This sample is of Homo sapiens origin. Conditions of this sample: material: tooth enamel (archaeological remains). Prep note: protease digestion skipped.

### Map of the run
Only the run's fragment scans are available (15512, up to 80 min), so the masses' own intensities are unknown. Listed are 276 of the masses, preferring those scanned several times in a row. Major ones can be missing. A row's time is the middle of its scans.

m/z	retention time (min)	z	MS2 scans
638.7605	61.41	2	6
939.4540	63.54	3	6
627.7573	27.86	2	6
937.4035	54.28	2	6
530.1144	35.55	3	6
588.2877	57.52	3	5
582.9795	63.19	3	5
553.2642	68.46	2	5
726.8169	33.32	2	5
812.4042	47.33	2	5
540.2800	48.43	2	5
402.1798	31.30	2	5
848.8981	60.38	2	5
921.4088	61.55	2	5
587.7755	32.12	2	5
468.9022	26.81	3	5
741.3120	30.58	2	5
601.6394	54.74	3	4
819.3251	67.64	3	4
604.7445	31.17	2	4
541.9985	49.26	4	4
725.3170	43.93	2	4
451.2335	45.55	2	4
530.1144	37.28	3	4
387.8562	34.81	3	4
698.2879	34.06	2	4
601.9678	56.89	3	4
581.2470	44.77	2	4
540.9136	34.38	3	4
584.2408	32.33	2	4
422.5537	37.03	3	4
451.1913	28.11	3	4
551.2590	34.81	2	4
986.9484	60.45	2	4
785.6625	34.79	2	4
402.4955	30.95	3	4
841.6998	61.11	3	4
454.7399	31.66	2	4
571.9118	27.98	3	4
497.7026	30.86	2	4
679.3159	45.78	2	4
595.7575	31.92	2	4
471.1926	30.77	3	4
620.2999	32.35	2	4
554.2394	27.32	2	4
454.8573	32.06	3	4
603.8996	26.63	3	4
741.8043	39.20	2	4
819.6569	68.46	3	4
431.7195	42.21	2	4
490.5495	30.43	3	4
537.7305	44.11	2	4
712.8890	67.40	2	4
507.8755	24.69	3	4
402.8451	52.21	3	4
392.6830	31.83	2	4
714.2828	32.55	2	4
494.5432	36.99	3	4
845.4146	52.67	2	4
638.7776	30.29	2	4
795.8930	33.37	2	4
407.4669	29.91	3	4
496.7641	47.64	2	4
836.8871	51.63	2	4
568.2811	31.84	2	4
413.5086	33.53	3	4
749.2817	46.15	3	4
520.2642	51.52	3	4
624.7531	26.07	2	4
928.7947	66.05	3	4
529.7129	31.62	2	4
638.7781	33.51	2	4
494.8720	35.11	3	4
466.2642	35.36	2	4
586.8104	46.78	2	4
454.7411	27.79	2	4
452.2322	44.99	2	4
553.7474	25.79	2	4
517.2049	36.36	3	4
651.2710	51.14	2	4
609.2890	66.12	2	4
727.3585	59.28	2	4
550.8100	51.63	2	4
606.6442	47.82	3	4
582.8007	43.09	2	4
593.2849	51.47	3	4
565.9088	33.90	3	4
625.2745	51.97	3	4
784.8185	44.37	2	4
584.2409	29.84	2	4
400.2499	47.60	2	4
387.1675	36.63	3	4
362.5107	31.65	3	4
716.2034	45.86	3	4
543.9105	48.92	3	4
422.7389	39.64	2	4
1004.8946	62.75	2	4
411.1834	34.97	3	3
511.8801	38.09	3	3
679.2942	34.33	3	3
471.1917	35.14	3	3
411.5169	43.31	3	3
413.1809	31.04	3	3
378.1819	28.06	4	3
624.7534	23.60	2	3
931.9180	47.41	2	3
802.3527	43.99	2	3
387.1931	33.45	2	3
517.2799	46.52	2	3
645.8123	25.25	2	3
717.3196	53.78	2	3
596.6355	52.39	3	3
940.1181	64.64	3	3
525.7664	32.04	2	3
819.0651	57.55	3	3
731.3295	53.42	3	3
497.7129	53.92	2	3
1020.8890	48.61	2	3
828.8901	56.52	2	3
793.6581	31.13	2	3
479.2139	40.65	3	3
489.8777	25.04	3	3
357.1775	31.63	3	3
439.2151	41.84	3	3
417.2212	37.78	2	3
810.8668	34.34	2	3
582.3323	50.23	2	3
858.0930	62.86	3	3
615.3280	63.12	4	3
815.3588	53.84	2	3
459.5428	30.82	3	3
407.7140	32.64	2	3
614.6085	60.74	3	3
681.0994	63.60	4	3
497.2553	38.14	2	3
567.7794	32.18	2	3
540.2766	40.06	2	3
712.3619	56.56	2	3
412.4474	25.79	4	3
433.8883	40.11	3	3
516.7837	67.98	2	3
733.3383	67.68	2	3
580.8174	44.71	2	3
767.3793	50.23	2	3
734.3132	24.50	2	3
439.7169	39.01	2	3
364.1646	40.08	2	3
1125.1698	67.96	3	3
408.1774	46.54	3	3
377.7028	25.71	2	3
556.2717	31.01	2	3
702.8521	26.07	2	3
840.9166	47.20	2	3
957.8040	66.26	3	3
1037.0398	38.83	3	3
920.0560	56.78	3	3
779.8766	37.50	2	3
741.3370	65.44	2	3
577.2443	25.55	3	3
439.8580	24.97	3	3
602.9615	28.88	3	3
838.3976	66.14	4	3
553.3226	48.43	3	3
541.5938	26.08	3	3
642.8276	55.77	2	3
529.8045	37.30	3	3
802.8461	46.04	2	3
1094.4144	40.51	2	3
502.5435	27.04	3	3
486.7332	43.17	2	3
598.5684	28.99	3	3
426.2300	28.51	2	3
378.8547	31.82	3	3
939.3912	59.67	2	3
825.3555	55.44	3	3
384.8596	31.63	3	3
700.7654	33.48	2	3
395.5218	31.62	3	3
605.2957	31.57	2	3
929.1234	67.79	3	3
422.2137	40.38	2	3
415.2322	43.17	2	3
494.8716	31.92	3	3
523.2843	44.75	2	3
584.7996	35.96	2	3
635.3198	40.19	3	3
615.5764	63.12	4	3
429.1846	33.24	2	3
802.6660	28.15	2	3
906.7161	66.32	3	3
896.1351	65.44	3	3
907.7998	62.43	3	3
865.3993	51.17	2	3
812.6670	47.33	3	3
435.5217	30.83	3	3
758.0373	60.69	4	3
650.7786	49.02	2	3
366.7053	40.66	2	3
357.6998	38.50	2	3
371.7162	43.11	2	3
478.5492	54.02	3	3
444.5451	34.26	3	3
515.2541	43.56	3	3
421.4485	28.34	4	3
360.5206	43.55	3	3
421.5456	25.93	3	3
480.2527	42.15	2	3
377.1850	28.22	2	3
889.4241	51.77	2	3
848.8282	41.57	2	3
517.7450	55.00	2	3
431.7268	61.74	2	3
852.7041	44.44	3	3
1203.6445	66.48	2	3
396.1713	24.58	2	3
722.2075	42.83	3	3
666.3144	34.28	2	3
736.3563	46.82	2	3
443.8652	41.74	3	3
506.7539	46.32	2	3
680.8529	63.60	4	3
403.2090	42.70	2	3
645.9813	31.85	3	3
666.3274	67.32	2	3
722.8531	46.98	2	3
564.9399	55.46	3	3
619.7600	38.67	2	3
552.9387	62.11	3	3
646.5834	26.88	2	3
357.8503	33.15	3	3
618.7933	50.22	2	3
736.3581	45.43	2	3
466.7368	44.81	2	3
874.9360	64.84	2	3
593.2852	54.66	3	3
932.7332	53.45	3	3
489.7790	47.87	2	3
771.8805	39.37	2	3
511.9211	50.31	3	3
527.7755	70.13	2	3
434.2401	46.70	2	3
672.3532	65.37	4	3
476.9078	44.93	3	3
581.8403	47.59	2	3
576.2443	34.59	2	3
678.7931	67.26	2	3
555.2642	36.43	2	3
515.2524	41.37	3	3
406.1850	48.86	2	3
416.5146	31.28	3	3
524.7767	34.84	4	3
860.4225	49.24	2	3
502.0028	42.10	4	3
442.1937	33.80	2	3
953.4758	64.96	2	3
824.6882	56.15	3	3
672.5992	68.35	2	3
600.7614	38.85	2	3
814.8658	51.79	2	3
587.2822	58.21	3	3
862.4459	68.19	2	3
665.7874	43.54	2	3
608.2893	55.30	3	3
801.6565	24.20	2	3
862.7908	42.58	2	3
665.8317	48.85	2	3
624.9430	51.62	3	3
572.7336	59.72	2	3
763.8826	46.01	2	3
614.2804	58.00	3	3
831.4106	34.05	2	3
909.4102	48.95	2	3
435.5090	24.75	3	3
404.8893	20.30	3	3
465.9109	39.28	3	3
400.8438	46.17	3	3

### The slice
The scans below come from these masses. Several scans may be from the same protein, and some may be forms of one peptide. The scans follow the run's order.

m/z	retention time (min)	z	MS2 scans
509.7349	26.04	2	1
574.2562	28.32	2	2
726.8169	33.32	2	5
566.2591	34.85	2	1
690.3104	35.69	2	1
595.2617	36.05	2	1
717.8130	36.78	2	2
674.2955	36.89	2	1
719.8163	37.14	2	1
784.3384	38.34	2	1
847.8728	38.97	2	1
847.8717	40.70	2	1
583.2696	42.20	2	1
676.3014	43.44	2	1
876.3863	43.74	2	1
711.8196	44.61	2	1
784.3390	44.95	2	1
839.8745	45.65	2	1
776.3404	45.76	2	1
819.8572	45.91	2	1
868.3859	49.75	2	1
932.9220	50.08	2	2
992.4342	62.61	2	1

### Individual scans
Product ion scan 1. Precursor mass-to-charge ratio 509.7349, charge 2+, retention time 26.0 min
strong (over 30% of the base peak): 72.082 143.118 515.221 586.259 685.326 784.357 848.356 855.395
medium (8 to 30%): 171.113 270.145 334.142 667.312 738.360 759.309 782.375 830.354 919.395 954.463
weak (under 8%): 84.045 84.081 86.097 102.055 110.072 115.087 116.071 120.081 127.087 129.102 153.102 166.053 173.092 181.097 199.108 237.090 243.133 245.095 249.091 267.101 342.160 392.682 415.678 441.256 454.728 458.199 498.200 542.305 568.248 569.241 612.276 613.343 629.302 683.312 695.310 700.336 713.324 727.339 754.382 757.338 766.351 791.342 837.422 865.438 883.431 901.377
Putative peptide: VAGGREDPM(ox)A
P(correct): 99%
Close rivals: n/a
From: Ameloblastin (AMBN, Q9NP70)
Fragment annotation:
72.082: Imm-V
84.045: Imm-E-H2O
102.055: Imm-E
143.118: a2
153.102: b2-H2O
171.113: b2
173.092: y2-CH4SO
237.090: y2
245.095: int. PM(ox)
270.145: y3-CH4SO
334.142: y3
415.678: y8-H2O^2
441.256: b5
458.199: int. GRED
667.312: b7-H2O
685.326: b7
727.339: y7-CH4SO
754.382: a8
782.375: b8
784.357: y8-CH4SO
791.342: y7
830.354: y8-H2O
848.356: y8
855.395: y9-CH4SO
901.377: y9-H2O
919.395: y9

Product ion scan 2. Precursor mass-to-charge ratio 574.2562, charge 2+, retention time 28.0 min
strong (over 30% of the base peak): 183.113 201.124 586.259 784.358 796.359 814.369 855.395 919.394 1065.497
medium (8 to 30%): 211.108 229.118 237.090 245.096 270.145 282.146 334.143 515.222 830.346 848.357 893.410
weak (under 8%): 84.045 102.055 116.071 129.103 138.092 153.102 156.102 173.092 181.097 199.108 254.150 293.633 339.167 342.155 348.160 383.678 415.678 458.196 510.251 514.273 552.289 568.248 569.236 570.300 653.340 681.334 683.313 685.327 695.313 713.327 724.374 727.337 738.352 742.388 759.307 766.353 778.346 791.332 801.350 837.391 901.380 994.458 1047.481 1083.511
Against scan 1, the neutral mass is about 129.04 Da heavier. Shared peaks include that scan's y2, y3, y7, y8 and y9. Moved by the same mass: scan 1's b5 to 570.300 (b6 here), b7 to 814.369 (b8 here).
Putative peptide: EVAGGREDPM(ox)A
P(correct): 99%
Close rivals: n/a
From: Ameloblastin (AMBN, Q9NP70)
Fragment annotation:
84.045: Imm-E-H2O
102.055: a1
173.092: y2-CH4SO
201.124: a2
211.108: b2-H2O
229.118: b2
237.090: y2
245.096: int. PM(ox)
270.145: y3-CH4SO
282.146: b3-H2O
334.143: y3
339.167: b4-H2O
415.678: y8-H2O^2
458.196: int. GRED
552.289: b6-H2O
570.300: b6
681.334: b7-H2O
727.337: y7-CH4SO
784.358: y8-CH4SO
791.332: y7
796.359: b8-H2O
814.369: b8
830.346: y8-H2O
848.357: y8
855.395: y9-CH4SO
893.410: b9-H2O
901.380: y9-H2O
919.394: y9
994.458: b10-CH4SO

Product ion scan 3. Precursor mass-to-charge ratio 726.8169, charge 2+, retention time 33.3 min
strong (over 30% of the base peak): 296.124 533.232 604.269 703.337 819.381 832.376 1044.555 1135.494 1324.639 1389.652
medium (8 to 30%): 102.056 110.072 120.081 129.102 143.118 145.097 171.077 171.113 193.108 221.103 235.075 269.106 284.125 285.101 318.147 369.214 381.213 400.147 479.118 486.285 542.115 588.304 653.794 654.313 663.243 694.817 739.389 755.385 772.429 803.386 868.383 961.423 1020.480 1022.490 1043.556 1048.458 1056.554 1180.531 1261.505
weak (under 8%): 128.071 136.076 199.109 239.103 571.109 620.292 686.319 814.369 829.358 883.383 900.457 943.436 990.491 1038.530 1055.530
Putative peptide: GIM(ox)SSEEVAGGRED
P(correct): 99%
Close rivals: n/a
From: Ameloblastin (AMBN, Q9NP70)
Fragment annotation:
102.056: Imm-E
143.118: a2
171.113: b2
318.147: b3
533.232: y5
604.269: y6
694.817: precursor-CH4SO^2
703.337: y7
814.369: y8-H2O
832.376: y8
961.423: y9
1048.458: y10
1135.494: y11

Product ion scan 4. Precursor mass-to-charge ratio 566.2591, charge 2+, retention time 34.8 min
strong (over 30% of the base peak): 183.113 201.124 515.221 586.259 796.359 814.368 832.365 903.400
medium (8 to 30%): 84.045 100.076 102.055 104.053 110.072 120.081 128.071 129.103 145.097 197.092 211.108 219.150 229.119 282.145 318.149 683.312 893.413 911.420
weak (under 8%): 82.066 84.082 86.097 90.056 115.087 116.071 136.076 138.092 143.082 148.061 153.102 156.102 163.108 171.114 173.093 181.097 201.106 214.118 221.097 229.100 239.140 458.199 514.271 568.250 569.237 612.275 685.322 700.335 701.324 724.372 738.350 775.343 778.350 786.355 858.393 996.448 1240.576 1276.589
Against scan 2, this peptide measures about 15.99 Da lighter. Shared peaks include that scan's b2 and b8. Shifted by that mass: that scan's y2 to 221.097, y3 to 318.149, y7 to 775.343, y8 to 832.365, y9 to 903.400.
Putative peptide: EVAGGREDPMA
P(correct): 99%
Close rivals: n/a
From: Ameloblastin (AMBN, Q9NP70)
Fragment annotation:
84.045: Imm-E-H2O
90.056: y1
102.055: a1
104.053: Imm-M
171.114: int. VA
201.106: int. PM-CO
201.124: a2
211.108: b2-H2O
221.097: y2
229.100: int. PM
229.119: b2
282.145: b3-H2O
318.149: y3
458.199: int. GRED
775.343: y7
796.359: b8-H2O
814.368: b8
832.365: y8
893.413: b9-H2O
903.400: y9
911.420: b9

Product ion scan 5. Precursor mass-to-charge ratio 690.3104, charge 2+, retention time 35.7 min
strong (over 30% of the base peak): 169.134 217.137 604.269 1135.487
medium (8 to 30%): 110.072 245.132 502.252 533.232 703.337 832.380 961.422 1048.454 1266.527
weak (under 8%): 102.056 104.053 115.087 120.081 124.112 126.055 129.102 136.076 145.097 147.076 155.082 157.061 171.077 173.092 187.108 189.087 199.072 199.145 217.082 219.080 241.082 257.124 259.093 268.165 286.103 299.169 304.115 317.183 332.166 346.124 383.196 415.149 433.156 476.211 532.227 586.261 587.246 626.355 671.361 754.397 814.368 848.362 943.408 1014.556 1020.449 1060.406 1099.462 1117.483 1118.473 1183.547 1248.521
Relative to scan 3, the neutral mass is about 73.01 Da lighter. The peaks in common include that scan's y5, y6, y7, y8, y10 and y11. Moved by the same mass: scan 3's b3 to 245.132 (b2 here).
Putative peptide: IMSSEEVAGGRED
P(correct): 99%
Close rivals: n/a
From: Ameloblastin (AMBN, Q9NP70)
Fragment annotation:
102.056: Imm-E
104.053: Imm-M
189.087: int. SE-CO
199.072: int. SE-H2O
217.082: int. SE
217.137: a2
219.080: int. MS
241.082: int. EE-H2O
245.132: b2
259.093: int. EE
286.103: int. SSE-H2O
304.115: int. SSE
332.166: b3
346.124: int. SEE
433.156: int. SSEE
476.211: y4
533.232: y5
586.261: y6-H2O
587.246: y6-NH3
604.269: y6
703.337: y7
814.368: y8-H2O
832.380: y8
961.422: b10
1048.454: y10
1117.483: y11-H2O
1135.487: y11
1248.521: y12-H2O
1266.527: y12

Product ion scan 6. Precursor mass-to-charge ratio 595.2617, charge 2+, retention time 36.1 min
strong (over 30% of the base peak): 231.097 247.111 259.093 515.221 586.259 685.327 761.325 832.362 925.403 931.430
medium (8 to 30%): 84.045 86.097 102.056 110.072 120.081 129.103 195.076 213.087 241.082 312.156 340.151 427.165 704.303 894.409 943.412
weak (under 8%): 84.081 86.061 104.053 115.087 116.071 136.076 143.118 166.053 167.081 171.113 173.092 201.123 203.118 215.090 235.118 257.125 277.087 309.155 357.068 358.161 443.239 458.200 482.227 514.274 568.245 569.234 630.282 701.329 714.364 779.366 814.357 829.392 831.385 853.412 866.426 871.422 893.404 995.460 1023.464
Putative peptide: EEVAGGREDPM
P(correct): 99%
Close rivals: n/a
From: Ameloblastin (AMBN, Q9NP70)
Fragment annotation:
84.045: Imm-E-H2O
102.056: a1
104.053: Imm-M
143.118: int. VA-CO
171.113: int. VA
213.087: int. DP
231.097: a2
241.082: b2-H2O
247.111: y2
259.093: b2
340.151: b3-H2O
358.161: b3
458.200: int. GRED
586.259: precursor-H2O^2
704.303: y6
761.325: y7
814.357: y8-H2O
832.362: y8
925.403: b9-H2O
931.430: y9
943.412: b9

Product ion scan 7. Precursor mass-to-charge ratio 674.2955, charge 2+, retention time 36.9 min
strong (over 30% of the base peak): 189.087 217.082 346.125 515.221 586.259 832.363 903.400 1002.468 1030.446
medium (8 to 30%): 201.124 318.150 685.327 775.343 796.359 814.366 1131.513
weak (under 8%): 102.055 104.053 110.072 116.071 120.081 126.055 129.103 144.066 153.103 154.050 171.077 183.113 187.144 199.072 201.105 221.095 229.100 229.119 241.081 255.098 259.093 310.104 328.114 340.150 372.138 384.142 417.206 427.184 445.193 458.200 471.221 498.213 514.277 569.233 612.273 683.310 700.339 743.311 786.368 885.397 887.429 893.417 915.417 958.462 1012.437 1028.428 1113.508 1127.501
Against scan 4, this peptide measures about 216.07 Da heavier. Shared peaks include that scan's y2, y3, y7, y8 and y9. Moved by the same mass: scan 4's b2 to 445.193 (b4 here), b8 to 1030.446 (b10 here), b9 to 1127.501 (b11 here).
Putative peptide: SEEVAGGREDPMA
P(correct): 99%
Close rivals: n/a
From: Ameloblastin (AMBN, Q9NP70)
Fragment annotation:
102.055: Imm-E
104.053: Imm-M
189.087: a2
199.072: b2-H2O
201.105: int. PM-CO
201.124: int. EV-CO
217.082: b2
221.095: y2
229.100: int. PM
229.119: int. EV
241.081: int. EE-H2O
259.093: int. EE
318.150: y3
328.114: b3-H2O
346.125: b3
427.184: b4-H2O
445.193: b4
458.200: int. GRED
775.343: y7
786.368: b8
832.363: y8
885.397: y9-H2O
887.429: a9
903.400: y9
915.417: b9
1002.468: y10
1012.437: b10-H2O
1030.446: b10
1113.508: y11-H2O
1127.501: b11
1131.513: y11

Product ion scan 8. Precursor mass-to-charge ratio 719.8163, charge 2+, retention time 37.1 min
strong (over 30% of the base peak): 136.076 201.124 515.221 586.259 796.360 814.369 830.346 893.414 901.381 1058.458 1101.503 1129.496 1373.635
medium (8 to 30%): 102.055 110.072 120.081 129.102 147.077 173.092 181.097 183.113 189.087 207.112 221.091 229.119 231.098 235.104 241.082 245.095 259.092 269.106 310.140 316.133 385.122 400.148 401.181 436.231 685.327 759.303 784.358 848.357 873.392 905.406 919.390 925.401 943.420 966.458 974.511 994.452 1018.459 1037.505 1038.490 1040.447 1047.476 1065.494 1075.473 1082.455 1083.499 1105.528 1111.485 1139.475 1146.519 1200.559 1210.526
Against scan 2, this peptide measures about 291.12 Da heavier. The peaks in common include scan 2's b2 and b8. Shifted by that mass: scan 2's y7 to 1082.455 (y10 here), y8 to 1139.475 (y11 here), y9 to 1210.526 (y12 here).
Putative peptide: EVAGGREDPM(ox)AYGA
P(correct): 99%
Close rivals: n/a
From: Ameloblastin (AMBN, Q9NP70)
Fragment annotation:
102.055: a1
136.076: Imm-Y
147.077: y2
201.124: a2
221.091: int. YG
229.119: b2
245.095: int. PM(ox)
310.140: y3
316.133: int. PM(ox)A
401.181: int. RED
796.360: b8-H2O
814.369: b8
893.414: b9-H2O
1018.459: y10-CH4SO
1040.447: b10-H2O
1058.458: b10
1065.494: b11-CH4SO
1082.455: y10
1101.503: a11
1111.485: b11-H2O
1129.496: b11
1139.475: y11
1146.519: y12-CH4SO
1210.526: y12

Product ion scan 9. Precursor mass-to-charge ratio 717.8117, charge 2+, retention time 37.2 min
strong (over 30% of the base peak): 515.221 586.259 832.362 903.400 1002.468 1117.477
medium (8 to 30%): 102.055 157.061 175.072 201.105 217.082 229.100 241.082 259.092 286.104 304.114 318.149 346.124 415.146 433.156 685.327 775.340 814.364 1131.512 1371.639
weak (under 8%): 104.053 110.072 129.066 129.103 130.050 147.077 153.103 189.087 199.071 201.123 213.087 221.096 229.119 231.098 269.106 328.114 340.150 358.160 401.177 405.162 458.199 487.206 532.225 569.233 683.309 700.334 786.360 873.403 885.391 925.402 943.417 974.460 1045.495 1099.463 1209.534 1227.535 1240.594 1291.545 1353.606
Relative to scan 7, the neutral mass is about 87.03 Da heavier. Recurring here: that scan's y2, y3, y7, y8, y9 and y11. Moved by the same mass: that scan's b2 to 304.114 (b3 here), b3 to 433.156 (b4 here), b4 to 532.225 (b5 here), b8 to 873.403 (b9 here), b10 to 1117.477 (b11 here).
Putative peptide: SSEEVAGGREDPMA
P(correct): 99%
Close rivals: n/a
From: Ameloblastin (AMBN, Q9NP70)
Fragment annotation:
102.055: Imm-E
104.053: Imm-M
129.066: int. AG
147.077: a2
157.061: b2-H2O
175.072: b2
189.087: int. SE-CO
199.071: int. SE-H2O
201.105: int. PM-CO
201.123: int. EV-CO
213.087: int. DP
217.082: int. SE
221.096: y2
229.100: int. PM
229.119: int. EV
231.098: int. EE-CO
241.082: int. EE-H2O
259.092: int. EE
286.104: b3-H2O
304.114: b3
318.149: y3
328.114: int. SEE-H2O
340.150: int. EEV-H2O
346.124: int. SEE
358.160: int. EEV
401.177: int. RED
405.162: a4
415.146: b4-H2O
433.156: b4
458.199: int. GRED
532.225: b5
775.340: y7
832.362: y8
873.403: b9
885.391: y9-H2O
903.400: y9
1099.463: b11-H2O
1117.477: b11
1131.512: y11

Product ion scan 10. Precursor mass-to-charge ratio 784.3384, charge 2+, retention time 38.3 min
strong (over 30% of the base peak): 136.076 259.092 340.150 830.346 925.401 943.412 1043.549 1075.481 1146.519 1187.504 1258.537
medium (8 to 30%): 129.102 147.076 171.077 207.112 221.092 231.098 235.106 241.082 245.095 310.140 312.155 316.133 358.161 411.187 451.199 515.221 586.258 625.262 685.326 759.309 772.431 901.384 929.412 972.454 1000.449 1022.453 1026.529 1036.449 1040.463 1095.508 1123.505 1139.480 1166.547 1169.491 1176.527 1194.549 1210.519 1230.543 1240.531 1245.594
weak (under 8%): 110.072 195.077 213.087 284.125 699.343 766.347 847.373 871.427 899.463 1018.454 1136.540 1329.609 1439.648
Against scan 8, the neutral mass is about 129.04 Da heavier. The peaks in common include that scan's y2, y3, y11 and y12. Moved by the same mass: scan 8's b2 to 358.161 (b3 here), b8 to 943.412 (b9 here), b10 to 1187.504 (b11 here), b11 to 1258.537 (b12 here).
Putative peptide: EEVAGGREDPM(ox)AYGA
P(correct): 99%
Close rivals: n/a
From: Ameloblastin (AMBN, Q9NP70)
Fragment annotation:
136.076: Imm-Y
147.076: y2
207.112: int. AY-CO
213.087: int. DP
221.092: int. YG
231.098: a2
235.106: int. AY
241.082: b2-H2O
245.095: int. PM(ox)
259.092: b2
310.140: y3
316.133: int. PM(ox)A
340.150: b3-H2O
358.161: b3
411.187: b4-H2O
625.262: y6
699.343: b7
925.401: b9-H2O
943.412: b9
1018.454: y10-CH4SO
1022.453: b10-H2O
1040.463: b10
1075.481: y11-CH4SO
1123.505: b11-CH4SO
1139.480: y11
1146.519: y12-CH4SO
1169.491: b11-H2O
1187.504: b11
1210.519: y12
1230.543: a12
1240.531: b12-H2O
1245.594: y13-CH4SO
1258.537: b12

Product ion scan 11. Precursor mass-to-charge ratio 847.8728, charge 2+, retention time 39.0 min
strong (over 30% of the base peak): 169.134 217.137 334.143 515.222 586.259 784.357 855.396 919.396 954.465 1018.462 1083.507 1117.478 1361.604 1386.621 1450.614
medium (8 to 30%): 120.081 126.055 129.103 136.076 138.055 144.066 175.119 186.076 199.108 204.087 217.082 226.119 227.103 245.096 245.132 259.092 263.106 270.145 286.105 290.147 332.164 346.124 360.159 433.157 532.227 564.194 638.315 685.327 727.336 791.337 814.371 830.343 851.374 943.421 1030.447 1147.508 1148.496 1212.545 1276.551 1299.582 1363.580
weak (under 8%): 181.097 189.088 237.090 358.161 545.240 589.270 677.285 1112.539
Relative to scan 2, the neutral mass is about 547.23 Da heavier. Recurring here: that scan's y2, y3, y7 and y9. Shifted by that mass: scan 2's b8 to 1361.604 (b13 here).
Putative peptide: IMSSEEVAGGREDPM(ox)A
P(correct): 99%
Close rivals: n/a
From: Ameloblastin (AMBN, Q9NP70)
Fragment annotation:
217.137: a2
237.090: y2
245.132: b2
270.145: y3-CH4SO
332.164: b3
334.143: y3
346.124: int. SEE
358.161: int. EEV
433.157: int. SSEE
677.285: b6
727.336: y7-CH4SO
784.357: y8-CH4SO
791.337: y7
830.343: y8-H2O
855.396: y9-CH4SO
919.396: y9
943.421: b10-H2O
954.465: y10-CH4SO
1018.462: y10
1083.507: y11-CH4SO
1147.508: y11
1212.545: y12-CH4SO
1276.551: y12
1299.582: y13-CH4SO
1361.604: b13
1363.580: y13
1386.621: y14-CH4SO
1450.614: y14

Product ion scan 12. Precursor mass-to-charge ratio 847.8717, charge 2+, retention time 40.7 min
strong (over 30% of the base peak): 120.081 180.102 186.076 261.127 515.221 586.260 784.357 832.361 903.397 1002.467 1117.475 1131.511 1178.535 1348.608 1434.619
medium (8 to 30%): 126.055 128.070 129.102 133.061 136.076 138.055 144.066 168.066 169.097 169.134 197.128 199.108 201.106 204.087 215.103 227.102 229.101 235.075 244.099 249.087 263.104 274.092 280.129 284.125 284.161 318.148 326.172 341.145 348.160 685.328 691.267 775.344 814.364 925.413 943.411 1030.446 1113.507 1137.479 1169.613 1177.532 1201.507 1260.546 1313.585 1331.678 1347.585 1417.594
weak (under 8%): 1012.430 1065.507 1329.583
Relative to scan 9, this peptide measures about 260.12 Da heavier. Recurring here: scan 9's y3, y7, y8, y9 and y11.
Putative peptide: IM(ox)SSEEVAGGREDPMA
P(correct): 99%
Close rivals: n/a
From: Ameloblastin (AMBN, Q9NP70)
Fragment annotation:
197.128: b2-CH4SO
261.127: b2
284.161: b3-CH4SO
318.148: y3
348.160: b3
775.344: y7
832.361: y8
903.397: y9
1002.467: y10
1113.507: y11-H2O
1131.511: y11
1260.546: y12
1329.583: y13-H2O
1347.585: y13
1417.594: y14-NH3
1434.619: y14

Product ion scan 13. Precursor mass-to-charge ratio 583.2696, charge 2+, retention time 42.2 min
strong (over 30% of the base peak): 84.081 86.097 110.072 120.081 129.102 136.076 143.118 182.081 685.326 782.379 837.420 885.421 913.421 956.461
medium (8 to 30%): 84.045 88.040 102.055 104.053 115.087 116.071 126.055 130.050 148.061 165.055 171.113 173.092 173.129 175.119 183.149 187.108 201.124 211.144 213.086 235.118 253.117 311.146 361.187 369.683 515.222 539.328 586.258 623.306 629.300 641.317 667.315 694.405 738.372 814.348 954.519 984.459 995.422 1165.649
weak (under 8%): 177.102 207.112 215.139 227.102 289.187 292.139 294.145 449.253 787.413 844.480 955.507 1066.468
Against scan 1, the neutral mass is about 147.07 Da heavier. The peaks in common include scan 1's b2, b7 and b8. Shifted by that mass: scan 1's y8 to 995.422 (y9 here), y9 to 1066.468 (y10 here).
Putative peptide: VAGGREDPMAY
P(correct): 99%
Close rivals: n/a
From: Ameloblastin (AMBN, Q9NP70)
Fragment annotation:
84.045: Imm-E-H2O
88.040: Imm-D
102.055: Imm-E
104.053: Imm-M
136.076: Imm-Y
143.118: a2
171.113: b2
182.081: y1
253.117: y2
667.315: b7-H2O
685.326: b7
782.379: b8
885.421: a9
913.421: b9
956.461: a10
984.459: b10
995.422: y9
1066.468: y10

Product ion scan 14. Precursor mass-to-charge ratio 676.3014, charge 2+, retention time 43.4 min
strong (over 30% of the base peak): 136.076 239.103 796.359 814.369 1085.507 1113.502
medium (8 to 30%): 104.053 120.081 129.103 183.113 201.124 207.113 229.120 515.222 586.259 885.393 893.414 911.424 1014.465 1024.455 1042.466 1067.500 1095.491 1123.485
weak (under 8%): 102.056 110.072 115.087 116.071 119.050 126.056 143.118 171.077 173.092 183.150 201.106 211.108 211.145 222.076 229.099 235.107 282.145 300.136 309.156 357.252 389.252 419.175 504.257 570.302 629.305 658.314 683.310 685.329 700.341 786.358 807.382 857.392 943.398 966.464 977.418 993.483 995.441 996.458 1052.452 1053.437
Relative to scan 4, the neutral mass is about 220.08 Da heavier. Shared peaks include that scan's b2, b8 and b9. Shifted by that mass: scan 4's y8 to 1052.452 (y10 here), y9 to 1123.485 (y11 here).
Putative peptide: EVAGGREDPMAYG
P(correct): 99%
Close rivals: n/a
From: Ameloblastin (AMBN, Q9NP70)
Fragment annotation:
102.056: a1
104.053: Imm-M
136.076: Imm-Y
201.106: int. PM-CO
201.124: a2
207.113: int. AY-CO
211.108: b2-H2O
229.099: int. PM
229.120: b2
235.107: int. AY
239.103: y2
282.145: b3-H2O
300.136: int. PMA
570.302: b6
796.359: b8-H2O
814.369: b8
893.414: b9-H2O
911.424: b9
977.418: y9-H2O
1014.465: a10
1024.455: b10-H2O
1042.466: b10
1052.452: y10
1085.507: a11
1095.491: b11-H2O
1113.502: b11
1123.485: y11

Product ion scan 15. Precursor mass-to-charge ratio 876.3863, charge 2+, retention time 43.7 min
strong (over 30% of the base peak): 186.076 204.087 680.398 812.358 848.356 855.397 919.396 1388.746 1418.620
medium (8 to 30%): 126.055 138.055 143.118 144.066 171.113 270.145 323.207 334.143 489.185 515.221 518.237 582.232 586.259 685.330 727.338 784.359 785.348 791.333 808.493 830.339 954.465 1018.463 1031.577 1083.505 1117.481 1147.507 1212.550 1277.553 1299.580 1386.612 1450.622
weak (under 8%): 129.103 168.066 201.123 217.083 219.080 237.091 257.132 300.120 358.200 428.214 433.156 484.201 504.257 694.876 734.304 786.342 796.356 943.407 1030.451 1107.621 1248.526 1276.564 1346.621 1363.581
Compared with scan 11, this peptide measures about 57.03 Da heavier. The peaks in common include that scan's y2, y3, y7, y9, y11, y12, y13 and y14. Shifted by that mass: scan 11's b6 to 734.304 (b7 here), b13 to 1418.620 (b14 here).
Putative peptide: GIMSSEEVAGGREDPM(ox)A
P(correct): 99%
Close rivals: n/a
From: Ameloblastin (AMBN, Q9NP70)
Fragment annotation:
143.118: a2
171.113: b2
219.080: y2-H2O
237.091: y2
270.145: y3-CH4SO
334.143: y3
433.156: int. SSEE
727.338: y7-CH4SO
734.304: b7
784.359: y8-CH4SO
791.333: y7
830.339: y8-H2O
848.356: y8
855.397: y9-CH4SO
919.396: y9
954.465: y10-CH4SO
1018.463: b11
1083.505: y11-CH4SO
1147.507: y11
1212.550: y12-CH4SO
1276.564: y12
1299.580: y13-CH4SO
1363.581: y13
1386.612: y14-CH4SO
1418.620: b14
1450.622: y14

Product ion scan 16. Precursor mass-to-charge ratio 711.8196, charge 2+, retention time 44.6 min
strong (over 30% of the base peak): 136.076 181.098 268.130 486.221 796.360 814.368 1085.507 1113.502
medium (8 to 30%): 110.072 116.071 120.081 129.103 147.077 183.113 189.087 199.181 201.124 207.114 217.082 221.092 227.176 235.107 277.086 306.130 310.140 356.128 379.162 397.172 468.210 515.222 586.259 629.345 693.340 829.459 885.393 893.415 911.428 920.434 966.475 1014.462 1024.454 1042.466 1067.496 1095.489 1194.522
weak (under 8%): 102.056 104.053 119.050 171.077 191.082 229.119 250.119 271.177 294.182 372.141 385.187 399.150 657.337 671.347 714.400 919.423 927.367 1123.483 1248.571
Compared with scan 8, the neutral mass is about 15.99 Da lighter. Shared peaks include that scan's b2, b8, y2 and y3. Moved by the same mass: that scan's b10 to 1042.466, b11 to 1113.502, y11 to 1123.483, y12 to 1194.522.
Putative peptide: EVAGGREDPMAYGA
P(correct): 99%
Close rivals: n/a
From: Ameloblastin (AMBN, Q9NP70)
Fragment annotation:
102.056: a1
104.053: Imm-M
136.076: Imm-Y
147.077: y2
201.124: a2
207.114: int. AY-CO
221.092: int. YG
229.119: b2
235.107: int. AY
310.140: y3
796.360: b8-H2O
814.368: b8
893.415: b9-H2O
911.428: b9
1024.454: b10-H2O
1042.466: b10
1085.507: a11
1095.489: b11-H2O
1113.502: b11
1123.483: y11
1194.522: y12

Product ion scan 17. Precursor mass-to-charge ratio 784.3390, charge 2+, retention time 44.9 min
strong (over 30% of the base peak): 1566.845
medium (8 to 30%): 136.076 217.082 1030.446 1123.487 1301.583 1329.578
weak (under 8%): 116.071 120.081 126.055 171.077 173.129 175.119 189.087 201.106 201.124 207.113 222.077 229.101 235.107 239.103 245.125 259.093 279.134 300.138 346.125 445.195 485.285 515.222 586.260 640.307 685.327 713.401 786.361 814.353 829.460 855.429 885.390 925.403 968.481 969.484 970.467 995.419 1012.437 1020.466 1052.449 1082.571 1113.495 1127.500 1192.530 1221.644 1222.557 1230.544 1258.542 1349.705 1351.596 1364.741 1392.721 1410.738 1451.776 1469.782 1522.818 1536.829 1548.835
Compared with scan 14, the neutral mass is about 216.08 Da heavier. Shared peaks include that scan's y2, y10 and y11. Shifted by that mass: that scan's b2 to 445.195 (b4 here), b8 to 1030.446 (b10 here), b9 to 1127.500 (b11 here), b10 to 1258.542 (b12 here), b11 to 1329.578 (b13 here).
Putative peptide: SEEVAGGREDPMAYG
P(correct): 99%
Close rivals: n/a
From: Ameloblastin (AMBN, Q9NP70)
Fragment annotation:
136.076: Imm-Y
189.087: a2
217.082: b2
239.103: y2
300.138: int. PMA
346.125: b3
445.195: b4
995.419: y9
1012.437: b10-H2O
1030.446: b10
1052.449: y10
1123.487: y11
1127.500: b11
1222.557: y12
1230.544: a12
1258.542: b12
1301.583: a13
1329.578: b13
1351.596: y13

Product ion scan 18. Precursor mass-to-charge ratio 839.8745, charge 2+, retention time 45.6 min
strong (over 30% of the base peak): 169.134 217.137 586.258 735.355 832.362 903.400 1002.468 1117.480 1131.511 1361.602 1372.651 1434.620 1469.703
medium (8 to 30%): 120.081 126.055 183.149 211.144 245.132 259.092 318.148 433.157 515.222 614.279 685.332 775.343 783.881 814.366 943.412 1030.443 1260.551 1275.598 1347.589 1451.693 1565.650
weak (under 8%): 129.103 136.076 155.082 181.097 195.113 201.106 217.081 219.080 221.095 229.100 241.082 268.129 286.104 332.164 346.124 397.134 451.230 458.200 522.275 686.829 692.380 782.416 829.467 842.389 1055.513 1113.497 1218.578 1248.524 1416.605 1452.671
Relative to scan 12, the neutral mass is about 15.99 Da lighter. Shared peaks include scan 12's y7, y8, y9, y10, y11, y12, y13 and y14. Shifted by that mass: that scan's b2 to 245.132, b3 to 332.164.
Putative peptide: IMSSEEVAGGREDPMA
P(correct): 99%
Close rivals: n/a
From: Ameloblastin (AMBN, Q9NP70)
Fragment annotation:
201.106: int. PM-CO
217.081: int. SE
217.137: a2
219.080: int. MS
221.095: y2
229.100: int. PM
241.082: int. EE-H2O
245.132: b2
259.092: int. EE
318.148: y3
332.164: b3
346.124: int. SEE
433.157: int. SSEE
458.200: int. GRED
775.343: y7
832.362: y8
903.400: y9
943.412: b10-H2O
1002.468: y10
1113.497: y11-H2O
1131.511: y11
1260.551: y12
1347.589: y13
1361.602: b13
1416.605: y14-H2O
1434.620: y14
1565.650: y15

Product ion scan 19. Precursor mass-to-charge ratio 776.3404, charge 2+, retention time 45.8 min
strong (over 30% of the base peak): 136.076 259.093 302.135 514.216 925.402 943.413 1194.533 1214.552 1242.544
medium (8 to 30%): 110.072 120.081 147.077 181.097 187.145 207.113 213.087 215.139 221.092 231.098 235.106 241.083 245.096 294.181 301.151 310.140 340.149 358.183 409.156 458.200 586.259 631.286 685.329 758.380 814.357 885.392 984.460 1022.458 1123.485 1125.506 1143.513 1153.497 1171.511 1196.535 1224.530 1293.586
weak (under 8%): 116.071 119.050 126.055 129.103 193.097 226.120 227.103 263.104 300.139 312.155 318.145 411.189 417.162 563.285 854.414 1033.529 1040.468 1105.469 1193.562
Relative to scan 10, the neutral mass is about 16.00 Da lighter. Shared peaks include scan 10's b2, b9, b10, y2 and y3. Shifted by that mass: scan 10's b11 to 1171.511, b12 to 1242.544, y11 to 1123.485, y12 to 1194.533.
Putative peptide: EEVAGGREDPMAYGA
P(correct): 99%
Close rivals: n/a
From: Ameloblastin (AMBN, Q9NP70)
Fragment annotation:
136.076: Imm-Y
147.077: y2
193.097: int. YG-CO
207.113: int. AY-CO
213.087: int. DP
221.092: int. YG
231.098: a2
235.106: int. AY
241.083: b2-H2O
259.093: b2
300.139: int. PMA
310.140: y3
340.149: b3-H2O
411.189: b4-H2O
458.200: int. GRED
586.259: b11^2
925.402: b9-H2O
943.413: b9
1022.458: b10-H2O
1040.468: b10
1105.469: y11-H2O
1123.485: y11
1143.513: a11
1153.497: b11-H2O
1171.511: b11
1194.533: y12
1214.552: a12
1224.530: b12-H2O
1242.544: b12
1293.586: y13

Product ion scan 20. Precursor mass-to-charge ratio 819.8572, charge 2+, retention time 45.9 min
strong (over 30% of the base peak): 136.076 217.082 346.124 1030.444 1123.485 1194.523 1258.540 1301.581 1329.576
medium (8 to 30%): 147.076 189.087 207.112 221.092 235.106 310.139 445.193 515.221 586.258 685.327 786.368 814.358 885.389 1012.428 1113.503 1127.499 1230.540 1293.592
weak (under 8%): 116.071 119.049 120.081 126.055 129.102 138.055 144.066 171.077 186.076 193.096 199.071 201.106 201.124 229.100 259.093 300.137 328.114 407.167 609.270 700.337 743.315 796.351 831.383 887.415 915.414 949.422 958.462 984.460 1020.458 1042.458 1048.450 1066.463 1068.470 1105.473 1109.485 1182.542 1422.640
Compared with scan 17, this peptide measures about 71.04 Da heavier. Recurring here: scan 17's b2, b3, b4, b10, b11, b12 and b13. Moved by the same mass: scan 17's y2 to 310.139 (y3 here), y9 to 1066.463 (y10 here), y10 to 1123.485 (y11 here), y11 to 1194.523 (y12 here), y12 to 1293.592 (y13 here).
Putative peptide: SEEVAGGREDPMAYGA
P(correct): 99%
Close rivals: n/a
From: Ameloblastin (AMBN, Q9NP70)
Fragment annotation:
136.076: Imm-Y
147.076: y2
189.087: a2
193.096: int. YG-CO
199.071: b2-H2O
201.106: int. PM-CO
207.112: int. AY-CO
217.082: b2
221.092: int. YG
229.100: int. PM
235.106: int. AY
259.093: int. EE
300.137: int. PMA
310.139: y3
328.114: b3-H2O
346.124: b3
445.193: b4
609.270: y6
786.368: b8
915.414: b9
1012.428: b10-H2O
1030.444: b10
1048.450: y10-H2O
1066.463: y10
1105.473: y11-H2O
1109.485: b11-H2O
1123.485: y11
1127.499: b11
1194.523: y12
1230.540: a12
1258.540: b12
1293.592: y13
1301.581: a13
1329.576: b13
1422.640: y14

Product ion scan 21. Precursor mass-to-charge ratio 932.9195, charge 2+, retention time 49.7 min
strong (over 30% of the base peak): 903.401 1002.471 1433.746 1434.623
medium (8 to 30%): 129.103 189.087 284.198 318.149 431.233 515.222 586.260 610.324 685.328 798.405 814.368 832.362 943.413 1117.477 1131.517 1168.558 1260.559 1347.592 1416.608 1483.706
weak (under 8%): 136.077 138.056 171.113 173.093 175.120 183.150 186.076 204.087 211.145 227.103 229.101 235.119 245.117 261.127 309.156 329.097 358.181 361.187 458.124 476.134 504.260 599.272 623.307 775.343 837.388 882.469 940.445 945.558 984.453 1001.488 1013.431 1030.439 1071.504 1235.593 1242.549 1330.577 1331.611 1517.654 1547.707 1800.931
Against scan 12, this peptide measures about 170.10 Da heavier. Recurring here: scan 12's y7, y8, y9, y10, y11, y12, y13 and y14. Shifted by that mass: that scan's b2 to 431.233 (b4 here).
Putative peptide: LGIM(ox)SSEEVAGGREDPMA
P(correct): 90%
Close rivals: n/a
From: Ameloblastin (AMBN, Q9NP70)
Fragment annotation:
171.113: b2
229.101: int. PM
261.127: int. IM(ox)
284.198: b3
318.149: y3
431.233: b4
775.343: y7
814.368: b16-NH3^2
832.362: y8
903.401: y9
984.453: y10-H2O
1002.471: y10
1131.517: y11
1242.549: y12-H2O
1260.559: y12
1347.592: y13
1416.608: y14-H2O
1434.623: y14
1483.706: b15-CH4SO
1517.654: y15-CH4SO
1547.707: b15

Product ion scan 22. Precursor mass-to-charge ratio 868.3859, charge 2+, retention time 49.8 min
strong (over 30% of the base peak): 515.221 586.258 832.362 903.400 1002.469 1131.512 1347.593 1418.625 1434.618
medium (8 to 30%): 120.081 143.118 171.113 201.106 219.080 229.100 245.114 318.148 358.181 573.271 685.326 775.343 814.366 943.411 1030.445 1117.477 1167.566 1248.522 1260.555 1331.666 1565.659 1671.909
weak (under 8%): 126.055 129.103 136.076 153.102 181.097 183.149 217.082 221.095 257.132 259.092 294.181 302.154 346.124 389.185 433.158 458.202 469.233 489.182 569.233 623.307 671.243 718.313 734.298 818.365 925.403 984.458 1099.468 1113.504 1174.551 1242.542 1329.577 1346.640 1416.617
Relative to scan 15, the neutral mass is about 16.00 Da lighter. Recurring here: scan 15's b2, b7 and b14. Moved by the same mass: that scan's y2 to 221.095, y3 to 318.148, y7 to 775.343, y8 to 832.362, y9 to 903.400.
Putative peptide: GIMSSEEVAGGREDPMA
P(correct): 99%
Close rivals: n/a
From: Ameloblastin (AMBN, Q9NP70)
Fragment annotation:
143.118: a2
153.102: b2-H2O
171.113: b2
201.106: int. PM-CO
217.082: int. SE
219.080: int. MS
221.095: y2
229.100: int. PM
259.092: int. EE
302.154: b3
318.148: y3
346.124: int. SEE
389.185: b4
433.158: int. SSEE
458.202: int. GRED
718.313: y6
734.298: b7
775.343: y7
832.362: y8
903.400: y9
943.411: b10-H2O
984.458: y10-H2O
1002.469: y10
1113.504: y11-H2O
1131.512: y11
1174.551: b12
1242.542: y12-H2O
1260.555: y12
1329.577: y13-H2O
1347.593: y13
1416.617: y14-H2O
1418.625: b14
1434.618: y14
1565.659: y15

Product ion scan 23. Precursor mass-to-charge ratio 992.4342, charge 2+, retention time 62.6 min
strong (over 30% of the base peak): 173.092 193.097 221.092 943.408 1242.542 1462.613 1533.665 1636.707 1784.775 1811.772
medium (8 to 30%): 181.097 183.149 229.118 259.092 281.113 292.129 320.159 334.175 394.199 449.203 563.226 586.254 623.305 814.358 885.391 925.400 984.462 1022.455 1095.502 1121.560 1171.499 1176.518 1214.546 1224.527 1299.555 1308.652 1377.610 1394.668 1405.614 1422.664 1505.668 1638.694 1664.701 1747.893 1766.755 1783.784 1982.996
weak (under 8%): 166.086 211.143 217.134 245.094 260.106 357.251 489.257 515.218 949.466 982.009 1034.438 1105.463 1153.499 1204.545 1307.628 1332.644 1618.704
Against scan 19, this peptide measures about 432.19 Da heavier. The peaks in common include scan 19's b2, b9, b11, b11^2 and b12.
Putative peptide: EEVAGGREDPMAYGAMFPG
P(correct): 99%
Close rivals: n/a
From: Ameloblastin (AMBN, Q9NP70)
Fragment annotation:
173.092: y2
193.097: int. YG-CO
221.092: int. YG
229.118: int. EV
259.092: b2
260.106: int. GAM
292.129: int. AYG
320.159: y3
586.254: b11^2
925.400: b9-H2O
943.408: b9
1022.455: b10-H2O
1153.499: b11-H2O
1171.499: b11
1214.546: a12
1224.527: b12-H2O
1242.542: b12
1377.610: a13
1405.614: b13
1462.613: b14
1505.668: a15
1533.665: b15
1636.707: a16
1664.701: b16
1783.784: a17
1811.772: b17

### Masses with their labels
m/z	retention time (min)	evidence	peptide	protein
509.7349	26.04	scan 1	VAGGREDPM(ox)A	AMBN
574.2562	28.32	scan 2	EVAGGREDPM(ox)A	AMBN
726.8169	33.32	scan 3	GIM(ox)SSEEVAGGRED	AMBN
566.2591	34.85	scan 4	EVAGGREDPMA	AMBN
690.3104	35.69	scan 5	IMSSEEVAGGRED	AMBN
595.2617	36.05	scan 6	EEVAGGREDPM	AMBN
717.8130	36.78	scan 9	SSEEVAGGREDPMA	AMBN
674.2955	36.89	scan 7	SEEVAGGREDPMA	AMBN
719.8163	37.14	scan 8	EVAGGREDPM(ox)AYGA	AMBN
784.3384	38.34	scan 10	EEVAGGREDPM(ox)AYGA	AMBN
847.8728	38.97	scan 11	IMSSEEVAGGREDPM(ox)A	AMBN
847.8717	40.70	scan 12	IM(ox)SSEEVAGGREDPMA	AMBN
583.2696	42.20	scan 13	VAGGREDPMAY	AMBN
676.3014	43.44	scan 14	EVAGGREDPMAYG	AMBN
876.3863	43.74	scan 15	GIMSSEEVAGGREDPM(ox)A	AMBN
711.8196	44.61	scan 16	EVAGGREDPMAYGA	AMBN
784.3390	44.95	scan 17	SEEVAGGREDPMAYG	AMBN
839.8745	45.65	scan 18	IMSSEEVAGGREDPMA	AMBN
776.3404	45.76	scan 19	EEVAGGREDPMAYGA	AMBN
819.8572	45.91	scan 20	SEEVAGGREDPMAYGA	AMBN
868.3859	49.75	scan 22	GIMSSEEVAGGREDPMA	AMBN
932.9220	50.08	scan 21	LGIM(ox)SSEEVAGGREDPMA	AMBN
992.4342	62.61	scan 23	EEVAGGREDPMAYGAMFPG	AMBN

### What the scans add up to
- Scans 1, 2, 3, 4, 5, 6, 7, 8, 9, 10, 11, 12, 13, 14, 15, 16, 17, 18, 19, 20, 21, 22 and 23: 17 peptides of Ameloblastin (AMBN, Q9NP70). These scans cover residues 257-281 of its 447 residues.